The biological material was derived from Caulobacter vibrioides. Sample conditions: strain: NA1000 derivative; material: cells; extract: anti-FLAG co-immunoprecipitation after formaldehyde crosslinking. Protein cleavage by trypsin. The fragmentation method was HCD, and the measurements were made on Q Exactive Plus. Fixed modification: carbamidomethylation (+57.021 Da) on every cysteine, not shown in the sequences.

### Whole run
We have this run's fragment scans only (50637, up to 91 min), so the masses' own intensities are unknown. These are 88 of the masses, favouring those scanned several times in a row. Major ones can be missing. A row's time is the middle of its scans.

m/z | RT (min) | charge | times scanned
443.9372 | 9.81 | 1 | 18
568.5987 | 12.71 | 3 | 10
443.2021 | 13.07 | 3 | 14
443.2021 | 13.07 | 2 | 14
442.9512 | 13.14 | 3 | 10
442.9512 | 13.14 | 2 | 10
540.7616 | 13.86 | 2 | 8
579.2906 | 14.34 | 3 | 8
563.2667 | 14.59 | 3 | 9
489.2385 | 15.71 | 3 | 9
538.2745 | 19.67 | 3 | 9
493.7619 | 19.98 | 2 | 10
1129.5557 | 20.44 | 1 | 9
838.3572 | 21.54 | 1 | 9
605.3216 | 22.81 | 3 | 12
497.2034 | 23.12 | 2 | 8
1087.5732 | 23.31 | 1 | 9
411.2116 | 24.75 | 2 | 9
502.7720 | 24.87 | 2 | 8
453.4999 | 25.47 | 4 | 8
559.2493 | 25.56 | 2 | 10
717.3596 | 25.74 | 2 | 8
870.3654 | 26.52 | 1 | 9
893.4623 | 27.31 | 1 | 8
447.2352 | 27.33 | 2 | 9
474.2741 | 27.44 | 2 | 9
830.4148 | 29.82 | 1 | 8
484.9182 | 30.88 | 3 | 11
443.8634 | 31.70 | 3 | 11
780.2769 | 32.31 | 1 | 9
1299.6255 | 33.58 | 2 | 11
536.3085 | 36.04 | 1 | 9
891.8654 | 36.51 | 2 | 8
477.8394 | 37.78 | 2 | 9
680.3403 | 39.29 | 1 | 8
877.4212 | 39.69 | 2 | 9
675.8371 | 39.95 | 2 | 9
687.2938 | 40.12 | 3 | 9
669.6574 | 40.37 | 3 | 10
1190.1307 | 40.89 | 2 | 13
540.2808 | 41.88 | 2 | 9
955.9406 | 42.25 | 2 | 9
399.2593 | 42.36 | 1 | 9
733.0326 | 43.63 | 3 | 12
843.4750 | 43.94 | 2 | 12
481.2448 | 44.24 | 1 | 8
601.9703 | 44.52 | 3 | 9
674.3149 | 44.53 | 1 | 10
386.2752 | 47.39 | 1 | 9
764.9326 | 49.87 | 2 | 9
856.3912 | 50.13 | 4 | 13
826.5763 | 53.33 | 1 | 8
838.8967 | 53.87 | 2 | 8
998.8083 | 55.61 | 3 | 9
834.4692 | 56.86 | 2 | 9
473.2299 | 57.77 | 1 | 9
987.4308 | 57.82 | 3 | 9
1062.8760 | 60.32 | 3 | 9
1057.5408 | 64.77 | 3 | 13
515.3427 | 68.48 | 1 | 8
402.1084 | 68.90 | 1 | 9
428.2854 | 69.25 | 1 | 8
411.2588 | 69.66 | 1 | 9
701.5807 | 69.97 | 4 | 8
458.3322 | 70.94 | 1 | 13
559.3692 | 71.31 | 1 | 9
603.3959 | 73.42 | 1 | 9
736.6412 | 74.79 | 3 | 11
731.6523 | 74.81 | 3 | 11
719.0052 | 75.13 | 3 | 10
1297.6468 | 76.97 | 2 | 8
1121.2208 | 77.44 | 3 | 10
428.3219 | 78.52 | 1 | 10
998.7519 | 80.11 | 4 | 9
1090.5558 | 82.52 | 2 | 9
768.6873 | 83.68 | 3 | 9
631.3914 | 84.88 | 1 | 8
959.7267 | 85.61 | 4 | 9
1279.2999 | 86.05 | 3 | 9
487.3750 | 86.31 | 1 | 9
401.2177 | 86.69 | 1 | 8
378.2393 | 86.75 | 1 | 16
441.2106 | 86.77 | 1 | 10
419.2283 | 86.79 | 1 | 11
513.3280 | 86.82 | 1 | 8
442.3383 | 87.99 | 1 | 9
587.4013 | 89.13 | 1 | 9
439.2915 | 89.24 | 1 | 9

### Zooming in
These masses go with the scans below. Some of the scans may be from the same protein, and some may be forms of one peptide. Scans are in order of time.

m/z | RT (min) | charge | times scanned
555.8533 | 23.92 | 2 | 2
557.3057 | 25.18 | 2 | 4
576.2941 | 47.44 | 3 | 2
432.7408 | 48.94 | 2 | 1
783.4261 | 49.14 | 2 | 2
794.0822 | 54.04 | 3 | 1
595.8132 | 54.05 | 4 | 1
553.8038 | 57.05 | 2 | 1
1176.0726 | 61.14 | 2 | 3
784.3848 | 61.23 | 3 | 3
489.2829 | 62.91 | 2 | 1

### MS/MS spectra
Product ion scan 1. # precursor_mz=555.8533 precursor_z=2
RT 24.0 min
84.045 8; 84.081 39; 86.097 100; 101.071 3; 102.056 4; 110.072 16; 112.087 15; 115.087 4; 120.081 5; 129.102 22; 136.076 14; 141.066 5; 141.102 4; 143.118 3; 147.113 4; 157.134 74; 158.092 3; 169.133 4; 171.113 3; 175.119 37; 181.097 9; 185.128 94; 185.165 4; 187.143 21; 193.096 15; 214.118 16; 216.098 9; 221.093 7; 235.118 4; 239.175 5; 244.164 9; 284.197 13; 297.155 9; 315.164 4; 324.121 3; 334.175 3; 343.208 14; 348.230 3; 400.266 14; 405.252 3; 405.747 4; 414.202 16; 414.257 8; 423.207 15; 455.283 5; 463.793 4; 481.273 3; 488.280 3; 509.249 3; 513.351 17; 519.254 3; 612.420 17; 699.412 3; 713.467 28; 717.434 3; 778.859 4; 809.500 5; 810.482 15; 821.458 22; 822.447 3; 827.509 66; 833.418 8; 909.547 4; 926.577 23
Proposed peptide: ALVNTVIRPK - high, 99%
Source protein: Lysophospholipase L2 (CCNA_01808, A0A0H3C897)
What each peak is:
84.045 8 ?; 84.081 39 immonium K-NH3; 86.097 100 immonium L/I; 101.071 3 ?; 102.056 4 ?; 110.072 16 ?; 112.087 15 immonium R-NH3; 115.087 4 ?; 120.081 5 ?; 129.102 22 y(1)-H2O; 136.076 14 ?; 141.066 5 ?; 141.102 4 ?; 143.118 3 ?; 147.113 4 y(1); 157.134 74 a(2); 158.092 3 ?; 169.133 4 ?; 171.113 3 ?; 175.119 37 ?; 181.097 9 ?; 185.128 94 b(2); 185.165 4 ?; 187.143 21 ?; 193.096 15 ?; 214.118 16 VN internal; 216.098 9 NT internal; 221.093 7 ?; 235.118 4 ?; 239.175 5 ?; 244.164 9 y(2); 284.197 13 b(3); 297.155 9 VNT-H2O internal; 315.164 4 VNT internal; 324.121 3 ?; 334.175 3 ?; 343.208 14 ?; 348.230 3 y(6)-H2O++; 400.266 14 y(3); 405.252 3 y(7)-H2O++; 405.747 4 y(7)-NH3++; 414.202 16 ?; 414.257 8 y(7)++; 423.207 15 ?; 455.283 5 y(8)-NH3++; 463.793 4 y(8)++; 481.273 3 b(5)-H2O; 488.280 3 ?; 509.249 3 ?; 513.351 17 y(4); 519.254 3 ?; 612.420 17 y(5); 699.412 3 ?; 713.467 28 y(6); 717.434 3 ?; 778.859 4 ?; 809.500 5 y(7)-H2O; 810.482 15 y(7)-NH3; 821.458 22 ?; 822.447 3 ?; 827.509 66 y(7); 833.418 8 ?; 909.547 4 y(8)-NH3; 926.577 23 y(8)

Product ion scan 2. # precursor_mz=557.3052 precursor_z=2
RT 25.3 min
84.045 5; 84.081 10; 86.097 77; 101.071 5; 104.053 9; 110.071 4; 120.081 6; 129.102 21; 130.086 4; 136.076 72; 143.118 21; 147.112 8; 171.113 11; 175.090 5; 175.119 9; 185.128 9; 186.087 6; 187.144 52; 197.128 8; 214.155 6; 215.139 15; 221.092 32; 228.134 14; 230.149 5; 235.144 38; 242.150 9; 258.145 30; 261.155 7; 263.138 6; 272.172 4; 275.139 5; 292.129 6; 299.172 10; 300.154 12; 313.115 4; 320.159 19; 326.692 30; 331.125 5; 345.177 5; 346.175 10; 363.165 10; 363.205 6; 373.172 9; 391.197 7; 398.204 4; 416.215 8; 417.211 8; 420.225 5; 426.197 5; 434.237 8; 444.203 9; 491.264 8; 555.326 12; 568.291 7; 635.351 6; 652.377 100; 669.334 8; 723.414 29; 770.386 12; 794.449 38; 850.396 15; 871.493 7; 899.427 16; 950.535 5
Proposed peptide: YGVAAPPVSPR - high, 99%
Source protein: Lysophospholipase L2 (CCNA_01808, A0A0H3C897)
What each peak is:
84.045 5 ?; 84.081 10 ?; 86.097 77 ?; 101.071 5 ?; 104.053 9 ?; 110.071 4 ?; 120.081 6 ?; 129.102 21 ?; 130.086 4 ?; 136.076 72 immonium Y; 143.118 21 ?; 147.112 8 ?; 171.113 11 ?; 175.090 5 ?; 175.119 9 y(1); 185.128 9 ?; 186.087 6 ?; 187.144 52 ?; 197.128 8 ?; 214.155 6 ?; 215.139 15 ?; 221.092 32 b(2); 228.134 14 GVA internal; 230.149 5 ?; 235.144 38 ?; 242.150 9 VAA internal; 258.145 30 ?; 261.155 7 ?; 263.138 6 ?; 272.172 4 y(2); 275.139 5 ?; 292.129 6 ?; 299.172 10 GVAA internal; 300.154 12 ?; 313.115 4 ?; 320.159 19 b(3); 326.692 30 y(6)++; 331.125 5 ?; 345.177 5 ?; 346.175 10 ?; 363.165 10 ?; 363.205 6 a(4); 373.172 9 ?; 391.197 7 b(4); 398.204 4 ?; 416.215 8 ?; 417.211 8 ?; 420.225 5 ?; 426.197 5 ?; 434.237 8 ?; 444.203 9 ?; 491.264 8 ?; 555.326 12 y(5); 568.291 7 ?; 635.351 6 y(6)-NH3; 652.377 100 y(6); 669.334 8 ?; 723.414 29 y(7); 770.386 12 ?; 794.449 38 y(8); 850.396 15 ?; 871.493 7 ?; 899.427 16 ?; 950.535 5 y(10)

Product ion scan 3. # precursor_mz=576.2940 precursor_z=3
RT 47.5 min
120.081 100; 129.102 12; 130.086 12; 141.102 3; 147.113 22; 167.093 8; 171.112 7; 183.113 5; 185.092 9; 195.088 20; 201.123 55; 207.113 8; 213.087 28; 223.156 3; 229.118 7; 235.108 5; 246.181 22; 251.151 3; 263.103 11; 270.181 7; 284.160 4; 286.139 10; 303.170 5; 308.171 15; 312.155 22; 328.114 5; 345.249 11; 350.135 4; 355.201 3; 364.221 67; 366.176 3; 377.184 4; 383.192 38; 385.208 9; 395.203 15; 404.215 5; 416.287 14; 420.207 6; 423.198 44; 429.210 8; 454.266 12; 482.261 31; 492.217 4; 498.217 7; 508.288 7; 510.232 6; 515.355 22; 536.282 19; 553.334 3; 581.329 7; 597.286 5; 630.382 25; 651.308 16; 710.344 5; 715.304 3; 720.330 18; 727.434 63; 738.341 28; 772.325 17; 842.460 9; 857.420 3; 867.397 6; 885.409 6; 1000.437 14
Proposed peptide: DLGHIDSFDPDVAVVK - high, 99%
Source protein: Lysophospholipase L2 (CCNA_01808, A0A0H3C897)
What each peak is:
120.081 100 immonium F; 129.102 12 y(1)-H2O; 130.086 12 y(1)-NH3; 141.102 3 ?; 147.113 22 y(1); 167.093 8 GH-CO internal; 171.112 7 LG internal; 183.113 5 ?; 185.092 9 DP-CO internal; 195.088 20 GH internal; 201.123 55 a(2); 207.113 8 SF-CO internal; 213.087 28 DP internal; 223.156 3 HI-CO internal; 229.118 7 b(2); 235.108 5 SF internal; 246.181 22 y(2); 251.151 3 HI internal; 263.103 11 FD internal; 270.181 7 VAV internal; 284.160 4 ?; 286.139 10 b(3); 303.170 5 ?; 308.171 15 LGH internal; 312.155 22 PDV internal; 328.114 5 DPD internal; 345.249 11 y(3); 350.135 4 DSF internal; 355.201 3 ?; 364.221 67 y(7)++; 366.176 3 HID internal; 377.184 4 ?; 383.192 38 PDVA internal; 385.208 9 DVAV internal; 395.203 15 a(4); 404.215 5 ?; 416.287 14 y(4); 420.207 6 ?; 423.198 44 b(4); 429.210 8 ?; 454.266 12 ?; 482.261 31 PDVAV internal; 492.217 4 ?; 498.217 7 ?; 508.288 7 a(5); 510.232 6 ?; 515.355 22 y(5); 536.282 19 b(5); 553.334 3 ?; 581.329 7 PDVAVV internal; 597.286 5 ?; 630.382 25 y(6); 651.308 16 b(6); 710.344 5 a(7); 715.304 3 ?; 720.330 18 b(7)-H2O; 727.434 63 y(7); 738.341 28 b(7); 772.325 17 ?; 842.460 9 y(8); 857.420 3 a(8); 867.397 6 b(8)-H2O; 885.409 6 b(8); 1000.437 14 b(9)

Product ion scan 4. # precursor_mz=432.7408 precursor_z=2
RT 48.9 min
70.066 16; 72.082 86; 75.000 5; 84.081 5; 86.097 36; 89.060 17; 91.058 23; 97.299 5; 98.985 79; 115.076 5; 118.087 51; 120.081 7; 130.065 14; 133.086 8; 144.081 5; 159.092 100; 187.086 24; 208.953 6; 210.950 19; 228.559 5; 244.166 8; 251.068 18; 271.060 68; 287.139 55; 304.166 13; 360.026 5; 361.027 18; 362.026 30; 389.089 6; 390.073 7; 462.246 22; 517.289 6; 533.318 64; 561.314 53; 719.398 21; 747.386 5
Proposed peptide: RGFTVWV - fairly high, 85%; or something unlisted - very low, 15%
Source protein: Lysophospholipase L2 (CCNA_01808, A0A0H3C897)
What each peak is:
70.066 16 ?; 72.082 86 immonium V; 75.000 5 ?; 84.081 5 ?; 86.097 36 ?; 89.060 17 ?; 91.058 23 ?; 97.299 5 ?; 98.985 79 ?; 115.076 5 ?; 118.087 51 y(1); 120.081 7 immonium F; 130.065 14 ?; 133.086 8 ?; 144.081 5 ?; 159.092 100 immonium W; 187.086 24 ?; 208.953 6 ?; 210.950 19 ?; 228.559 5 ?; 244.166 8 ?; 251.068 18 ?; 271.060 68 ?; 287.139 55 ?; 304.166 13 y(2); 360.026 5 ?; 361.027 18 ?; 362.026 30 ?; 389.089 6 ?; 390.073 7 ?; 462.246 22 b(4); 517.289 6 ?; 533.318 64 a(5); 561.314 53 b(5); 719.398 21 a(6); 747.386 5 b(6)

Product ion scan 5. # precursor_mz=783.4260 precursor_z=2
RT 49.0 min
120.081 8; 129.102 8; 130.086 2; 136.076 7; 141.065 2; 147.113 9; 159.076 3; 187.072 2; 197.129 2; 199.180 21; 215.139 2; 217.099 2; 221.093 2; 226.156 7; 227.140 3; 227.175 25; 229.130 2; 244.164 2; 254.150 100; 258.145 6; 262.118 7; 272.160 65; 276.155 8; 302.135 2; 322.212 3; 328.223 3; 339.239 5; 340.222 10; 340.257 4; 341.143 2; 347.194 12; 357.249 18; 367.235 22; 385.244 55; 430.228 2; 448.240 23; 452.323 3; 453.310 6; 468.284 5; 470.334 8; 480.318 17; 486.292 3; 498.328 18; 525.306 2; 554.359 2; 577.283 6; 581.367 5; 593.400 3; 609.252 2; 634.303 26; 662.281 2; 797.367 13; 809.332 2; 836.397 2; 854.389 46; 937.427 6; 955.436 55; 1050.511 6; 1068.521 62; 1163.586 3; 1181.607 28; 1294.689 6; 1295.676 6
Proposed peptide: GTILILTGYGETAEK - high, 99%
Source protein: Lysophospholipase L2 (CCNA_01808, A0A0H3C897)
What each peak is:
120.081 8 ?; 129.102 8 y(1)-H2O; 130.086 2 y(1)-NH3; 136.076 7 immonium Y; 141.065 2 b(2)-H2O; 147.113 9 y(1); 159.076 3 b(2); 187.072 2 GE internal; 197.129 2 TI-H2O internal; 199.180 21 IL-CO internal; 215.139 2 TI internal; 217.099 2 ?; 221.093 2 GY internal; 226.156 7 ?; 227.140 3 ?; 227.175 25 IL internal; 229.130 2 ?; 244.164 2 a(3); 254.150 100 b(3)-H2O; 258.145 6 y(2)-H2O; 262.118 7 ?; 272.160 65 b(3); 276.155 8 y(2); 302.135 2 ETA internal; 322.212 3 ?; 328.223 3 TIL internal; 339.239 5 ?; 340.222 10 ?; 340.257 4 ILI internal; 341.143 2 ?; 347.194 12 y(3); 357.249 18 a(4); 367.235 22 b(4)-H2O; 385.244 55 b(4); 430.228 2 y(4)-H2O; 448.240 23 y(4); 452.323 3 ?; 453.310 6 ?; 468.284 5 ?; 470.334 8 a(5); 480.318 17 b(5)-H2O; 486.292 3 ?; 498.328 18 b(5); 525.306 2 ?; 554.359 2 ?; 577.283 6 y(5); 581.367 5 ?; 593.400 3 b(6)-H2O; 609.252 2 ?; 634.303 26 y(6); 662.281 2 ?; 797.367 13 y(7); 809.332 2 ?; 836.397 2 ?; 854.389 46 y(8); 937.427 6 y(9)-H2O; 955.436 55 y(9); 1050.511 6 y(10)-H2O; 1068.521 62 y(10); 1163.586 3 y(11)-H2O; 1181.607 28 y(11); 1294.689 6 y(12); 1295.676 6 ?

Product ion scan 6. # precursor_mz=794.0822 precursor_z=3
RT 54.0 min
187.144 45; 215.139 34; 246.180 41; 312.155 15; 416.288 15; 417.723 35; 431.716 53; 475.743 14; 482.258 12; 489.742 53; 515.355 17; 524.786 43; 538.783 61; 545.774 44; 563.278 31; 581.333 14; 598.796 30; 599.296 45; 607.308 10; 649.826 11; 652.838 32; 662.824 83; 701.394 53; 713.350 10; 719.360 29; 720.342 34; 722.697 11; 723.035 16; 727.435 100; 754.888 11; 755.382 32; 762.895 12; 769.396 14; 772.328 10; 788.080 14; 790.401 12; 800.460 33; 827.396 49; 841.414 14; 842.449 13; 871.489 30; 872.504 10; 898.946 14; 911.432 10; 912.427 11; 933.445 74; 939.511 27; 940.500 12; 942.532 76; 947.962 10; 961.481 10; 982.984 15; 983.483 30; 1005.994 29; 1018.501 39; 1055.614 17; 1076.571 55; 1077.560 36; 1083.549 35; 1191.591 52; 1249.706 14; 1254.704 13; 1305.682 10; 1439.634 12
Against scan 3, the neutral mass is about 653.36 Da heavier. Shared peaks include that scan's y(2), y(4), y(5), y(7) and y(8). Moved by the same mass: that scan's b(3) to 939.511 (b(8) here), b(4) to 1076.571 (b(9) here).
Proposed peptide: LTPWRDLGHIDSFDPDVAVVK - high, 99%
Source protein: Lysophospholipase L2 (CCNA_01808, A0A0H3C897)
What each peak is:
187.144 45 a(2); 215.139 34 b(2); 246.180 41 y(2); 312.155 15 PDV internal; 416.288 15 y(4); 417.723 35 ?; 431.716 53 ?; 475.743 14 ?; 482.258 12 PDVAV internal; 489.742 53 ?; 515.355 17 y(5); 524.786 43 ?; 538.783 61 b(9)++; 545.774 44 ?; 563.278 31 ?; 581.333 14 PDVAVV internal; 598.796 30 ?; 599.296 45 ?; 607.308 10 ?; 649.826 11 ?; 652.838 32 b(11)++; 662.824 83 ?; 701.394 53 ?; 713.350 10 ?; 719.360 29 ?; 720.342 34 ?; 722.697 11 ?; 723.035 16 ?; 727.435 100 y(7); 754.888 11 ?; 755.382 32 ?; 762.895 12 ?; 769.396 14 b(6); 772.328 10 ?; 788.080 14 precursor-H2O+++; 790.401 12 ?; 800.460 33 ?; 827.396 49 b(14)++; 841.414 14 ?; 842.449 13 y(8); 871.489 30 ?; 872.504 10 ?; 898.946 14 ?; 911.432 10 ?; 912.427 11 ?; 933.445 74 b(16)++; 939.511 27 b(8); 940.500 12 ?; 942.532 76 ?; 947.962 10 ?; 961.481 10 ?; 982.984 15 b(17)++; 983.483 30 b(17)++ isotope; 1005.994 29 ?; 1018.501 39 b(18)++; 1055.614 17 ?; 1076.571 55 b(9); 1077.560 36 ?; 1083.549 35 y(19)++; 1191.591 52 y(11); 1249.706 14 ?; 1254.704 13 ?; 1305.682 10 ?; 1439.634 12 ?

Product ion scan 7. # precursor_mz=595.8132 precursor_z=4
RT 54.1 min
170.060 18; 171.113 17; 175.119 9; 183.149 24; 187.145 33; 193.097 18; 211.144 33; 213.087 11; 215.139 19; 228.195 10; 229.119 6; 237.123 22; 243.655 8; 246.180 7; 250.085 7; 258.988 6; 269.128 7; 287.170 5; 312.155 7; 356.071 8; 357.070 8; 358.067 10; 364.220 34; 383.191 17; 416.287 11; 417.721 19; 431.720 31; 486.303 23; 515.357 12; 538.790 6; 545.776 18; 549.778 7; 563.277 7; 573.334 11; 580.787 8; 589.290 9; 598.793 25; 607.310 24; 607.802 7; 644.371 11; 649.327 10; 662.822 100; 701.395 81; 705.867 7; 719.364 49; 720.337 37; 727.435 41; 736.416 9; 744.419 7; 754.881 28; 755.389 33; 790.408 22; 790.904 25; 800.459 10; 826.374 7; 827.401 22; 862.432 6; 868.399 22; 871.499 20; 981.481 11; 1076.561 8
Same neutral mass as scan 6, at another charge and at about the same time. The peaks in common include that scan's b(2), b(9), b(9)++, b(14)++, y(2), y(4), y(5) and y(7).
Proposed peptide: LTPWRDLGHIDSFDPDVAVVK - fairly high, 90%
Source protein: Lysophospholipase L2 (CCNA_01808, A0A0H3C897)
What each peak is:
170.060 18 ?; 171.113 17 ?; 175.119 9 ?; 183.149 24 ?; 187.145 33 a(2); 193.097 18 ?; 211.144 33 ?; 213.087 11 ?; 215.139 19 b(2); 228.195 10 ?; 229.119 6 ?; 237.123 22 ?; 243.655 8 ?; 246.180 7 y(2); 250.085 7 ?; 258.988 6 ?; 269.128 7 ?; 287.170 5 ?; 312.155 7 ?; 356.071 8 ?; 357.070 8 ?; 358.067 10 ?; 364.220 34 y(7)++; 383.191 17 ?; 416.287 11 y(4); 417.721 19 ?; 431.720 31 ?; 486.303 23 ?; 515.357 12 y(5); 538.790 6 b(9)++; 545.776 18 ?; 549.778 7 ?; 563.277 7 ?; 573.334 11 ?; 580.787 8 ?; 589.290 9 ?; 598.793 25 ?; 607.310 24 ?; 607.802 7 ?; 644.371 11 ?; 649.327 10 ?; 662.822 100 ?; 701.395 81 ?; 705.867 7 ?; 719.364 49 ?; 720.337 37 ?; 727.435 41 y(7); 736.416 9 ?; 744.419 7 ?; 754.881 28 ?; 755.389 33 ?; 790.408 22 ?; 790.904 25 ?; 800.459 10 ?; 826.374 7 ?; 827.401 22 b(14)++; 862.432 6 ?; 868.399 22 ?; 871.499 20 ?; 981.481 11 ?; 1076.561 8 b(9)
Another precursor seems to contribute: LRDADAAAGHFAQIAAVGASPITR (4+, m/z 595.57): y(1) 175.119, y(4) 486.303, y(5) 573.334, y(6) 644.371, y(7) 701.395, y(8) 800.459, y(9) 871.499

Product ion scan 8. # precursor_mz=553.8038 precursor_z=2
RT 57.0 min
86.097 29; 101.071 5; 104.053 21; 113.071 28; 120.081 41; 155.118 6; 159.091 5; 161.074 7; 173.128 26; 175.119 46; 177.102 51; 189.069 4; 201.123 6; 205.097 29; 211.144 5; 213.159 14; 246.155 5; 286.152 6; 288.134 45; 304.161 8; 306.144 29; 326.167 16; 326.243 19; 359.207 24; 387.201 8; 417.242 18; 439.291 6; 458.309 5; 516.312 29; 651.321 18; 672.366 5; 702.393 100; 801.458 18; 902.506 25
Proposed peptide: GFTVWVLER - high, 99%
Source protein: Lysophospholipase L2 (CCNA_01808, A0A0H3C897)
What each peak is:
86.097 29 immonium L/I; 101.071 5 ?; 104.053 21 ?; 113.071 28 ?; 120.081 41 immonium F; 155.118 6 ?; 159.091 5 immonium W; 161.074 7 ?; 173.128 26 TV-CO internal; 175.119 46 y(1); 177.102 51 a(2); 189.069 4 ?; 201.123 6 TV internal; 205.097 29 b(2); 211.144 5 ?; 213.159 14 VL internal; 246.155 5 ?; 286.152 6 y(2)-H2O; 288.134 45 b(3)-H2O; 304.161 8 y(2); 306.144 29 b(3); 326.167 16 ?; 326.243 19 ?; 359.207 24 ?; 387.201 8 b(4)-H2O; 417.242 18 y(3); 439.291 6 ?; 458.309 5 ?; 516.312 29 y(4); 651.321 18 ?; 672.366 5 ?; 702.393 100 y(5); 801.458 18 y(6); 902.506 25 y(7)

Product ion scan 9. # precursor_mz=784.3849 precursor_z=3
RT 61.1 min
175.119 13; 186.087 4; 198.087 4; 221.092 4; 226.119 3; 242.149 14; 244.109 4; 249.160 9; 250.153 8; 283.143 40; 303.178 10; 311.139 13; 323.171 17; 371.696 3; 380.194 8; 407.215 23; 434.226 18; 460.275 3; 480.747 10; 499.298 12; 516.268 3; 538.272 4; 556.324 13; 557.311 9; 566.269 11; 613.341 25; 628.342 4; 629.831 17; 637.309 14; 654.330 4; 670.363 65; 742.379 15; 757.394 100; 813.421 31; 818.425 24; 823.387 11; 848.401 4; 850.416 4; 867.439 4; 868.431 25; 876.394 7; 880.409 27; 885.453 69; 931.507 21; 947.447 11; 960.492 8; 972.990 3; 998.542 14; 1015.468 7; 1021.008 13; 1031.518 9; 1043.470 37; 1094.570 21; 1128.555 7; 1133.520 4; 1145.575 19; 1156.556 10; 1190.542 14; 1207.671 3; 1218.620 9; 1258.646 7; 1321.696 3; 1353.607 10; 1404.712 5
Proposed peptide: FYPPQGWAWGYIQSGGGPVQR - high, 99%
Source protein: Lysophospholipase L2 (CCNA_01808, A0A0H3C897)
What each peak is:
175.119 13 y(1); 186.087 4 QG internal; 198.087 4 ?; 221.092 4 GY internal; 226.119 3 PQ internal; 242.149 14 IQ internal; 244.109 4 GW internal; 249.160 9 ?; 250.153 8 y(4)++; 283.143 40 a(2); 303.178 10 y(2); 311.139 13 b(2); 323.171 17 PPQ internal; 371.696 3 ?; 380.194 8 a(3); 407.215 23 ?; 434.226 18 y(9)-H2O++; 460.275 3 ?; 480.747 10 ?; 499.298 12 y(4); 516.268 3 ?; 538.272 4 ?; 556.324 13 y(5); 557.311 9 ?; 566.269 11 PPQGW internal; 613.341 25 y(6); 628.342 4 ?; 629.831 17 ?; 637.309 14 PPQGWA internal; 654.330 4 ?; 670.363 65 y(7); 742.379 15 ?; 757.394 100 y(8); 813.421 31 ?; 818.425 24 ?; 823.387 11 ?; 848.401 4 ?; 850.416 4 ?; 867.439 4 y(9)-H2O; 868.431 25 y(9)-NH3; 876.394 7 ?; 880.409 27 ?; 885.453 69 y(9); 931.507 21 ?; 947.447 11 b(8); 960.492 8 ?; 972.990 3 ?; 998.542 14 y(10); 1015.468 7 ?; 1021.008 13 y(19)++; 1031.518 9 ?; 1043.470 37 ?; 1094.570 21 ?; 1128.555 7 ?; 1133.520 4 b(9); 1145.575 19 ?; 1156.556 10 ?; 1190.542 14 b(10); 1207.671 3 ?; 1218.620 9 y(12); 1258.646 7 ?; 1321.696 3 ?; 1353.607 10 b(11); 1404.712 5 y(13)

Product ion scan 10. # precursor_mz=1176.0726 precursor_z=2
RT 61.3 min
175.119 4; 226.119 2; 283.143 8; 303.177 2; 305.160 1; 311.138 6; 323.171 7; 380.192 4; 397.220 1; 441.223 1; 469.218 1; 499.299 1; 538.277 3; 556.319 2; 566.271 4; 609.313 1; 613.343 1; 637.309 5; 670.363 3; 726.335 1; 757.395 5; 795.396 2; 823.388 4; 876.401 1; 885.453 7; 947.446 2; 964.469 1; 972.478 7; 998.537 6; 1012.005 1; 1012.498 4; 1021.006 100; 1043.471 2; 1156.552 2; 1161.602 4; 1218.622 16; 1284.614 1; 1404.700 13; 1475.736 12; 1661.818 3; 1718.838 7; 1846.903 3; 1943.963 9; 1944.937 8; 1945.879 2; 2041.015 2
Same neutral mass as scan 9, at another charge and at about the same time. Shared peaks include that scan's y(6), y(7), y(8), y(9), y(10), y(12), y(13) and y(19)++.
Proposed peptide: FYPPQGWAWGYIQSGGGPVQR - high, 99%
Source protein: Lysophospholipase L2 (CCNA_01808, A0A0H3C897)
What each peak is:
175.119 4 y(1); 226.119 2 PQ internal; 283.143 8 a(2); 303.177 2 y(2); 305.160 1 ?; 311.138 6 b(2); 323.171 7 PPQ internal; 380.192 4 a(3); 397.220 1 ?; 441.223 1 ?; 469.218 1 PQGW internal; 499.299 1 y(4); 538.277 3 ?; 556.319 2 y(5); 566.271 4 PPQGW internal; 609.313 1 ?; 613.343 1 y(6); 637.309 5 PPQGWA internal; 670.363 3 y(7); 726.335 1 PQGWAW internal; 757.395 5 y(8); 795.396 2 ?; 823.388 4 ?; 876.401 1 b(7); 885.453 7 y(9); 947.446 2 b(8); 964.469 1 ?; 972.478 7 y(18)++; 998.537 6 y(10); 1012.005 1 y(19)-H2O++; 1012.498 4 y(19)-NH3++; 1021.006 100 y(19)++; 1043.471 2 ?; 1156.552 2 ?; 1161.602 4 y(11); 1218.622 16 y(12); 1284.614 1 ?; 1404.700 13 y(13); 1475.736 12 y(14); 1661.818 3 y(15); 1718.838 7 y(16); 1846.903 3 y(17); 1943.963 9 y(18); 1944.937 8 ?; 1945.879 2 ?; 2041.015 2 y(19)

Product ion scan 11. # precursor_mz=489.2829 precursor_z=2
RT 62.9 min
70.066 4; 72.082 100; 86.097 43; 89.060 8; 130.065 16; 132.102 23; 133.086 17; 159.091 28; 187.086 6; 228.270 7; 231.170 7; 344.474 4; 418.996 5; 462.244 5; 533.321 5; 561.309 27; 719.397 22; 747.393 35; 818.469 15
Relative to scan 4, the neutral mass is about 113.08 Da heavier. Shared peaks include that scan's b(4), b(5) and b(6). Shifted by that mass: that scan's y(1) to 231.170 (y(2) here).
Proposed peptide: RGFTVWVL - high, 98%
Source protein: Lysophospholipase L2 (CCNA_01808, A0A0H3C897)
What each peak is:
70.066 4 ?; 72.082 100 immonium V; 86.097 43 immonium L/I; 89.060 8 ?; 130.065 16 ?; 132.102 23 y(1); 133.086 17 ?; 159.091 28 immonium W; 187.086 6 ?; 228.270 7 ?; 231.170 7 y(2); 344.474 4 ?; 418.996 5 ?; 462.244 5 b(4); 533.321 5 a(5); 561.309 27 b(5); 719.397 22 a(6); 747.393 35 b(6); 818.469 15 ?

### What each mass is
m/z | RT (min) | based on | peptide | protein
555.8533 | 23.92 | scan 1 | ALVNTVIRPK | Lysophospholipase L2 (A0A0H3C897)
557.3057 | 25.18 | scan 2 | YGVAAPPVSPR | Lysophospholipase L2 (A0A0H3C897)
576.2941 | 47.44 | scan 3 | DLGHIDSFDPDVAVVK | Lysophospholipase L2 (A0A0H3C897)
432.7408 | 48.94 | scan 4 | RGFTVWV | Lysophospholipase L2 (A0A0H3C897)
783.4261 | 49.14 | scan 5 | GTILILTGYGETAEK | Lysophospholipase L2 (A0A0H3C897)
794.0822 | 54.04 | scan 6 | LTPWRDLGHIDSFDPDVAVVK | Lysophospholipase L2 (A0A0H3C897)
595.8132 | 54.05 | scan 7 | LTPWRDLGHIDSFDPDVAVVK | Lysophospholipase L2 (A0A0H3C897)
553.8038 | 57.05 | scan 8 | GFTVWVLER | Lysophospholipase L2 (A0A0H3C897)
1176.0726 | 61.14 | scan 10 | FYPPQGWAWGYIQSGGGPVQR | Lysophospholipase L2 (A0A0H3C897)
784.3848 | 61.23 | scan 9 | FYPPQGWAWGYIQSGGGPVQR | Lysophospholipase L2 (A0A0H3C897)
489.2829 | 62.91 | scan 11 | RGFTVWVL | Lysophospholipase L2 (A0A0H3C897)

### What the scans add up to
- Scans 1, 2, 3, 4, 5, 6, 7, 8, 9, 10 and 11: 9 peptides of Lysophospholipase L2 (CCNA_01808, A0A0H3C897). These scans cover residues 43-89, 100-109 and 118-148 of its 358 residues.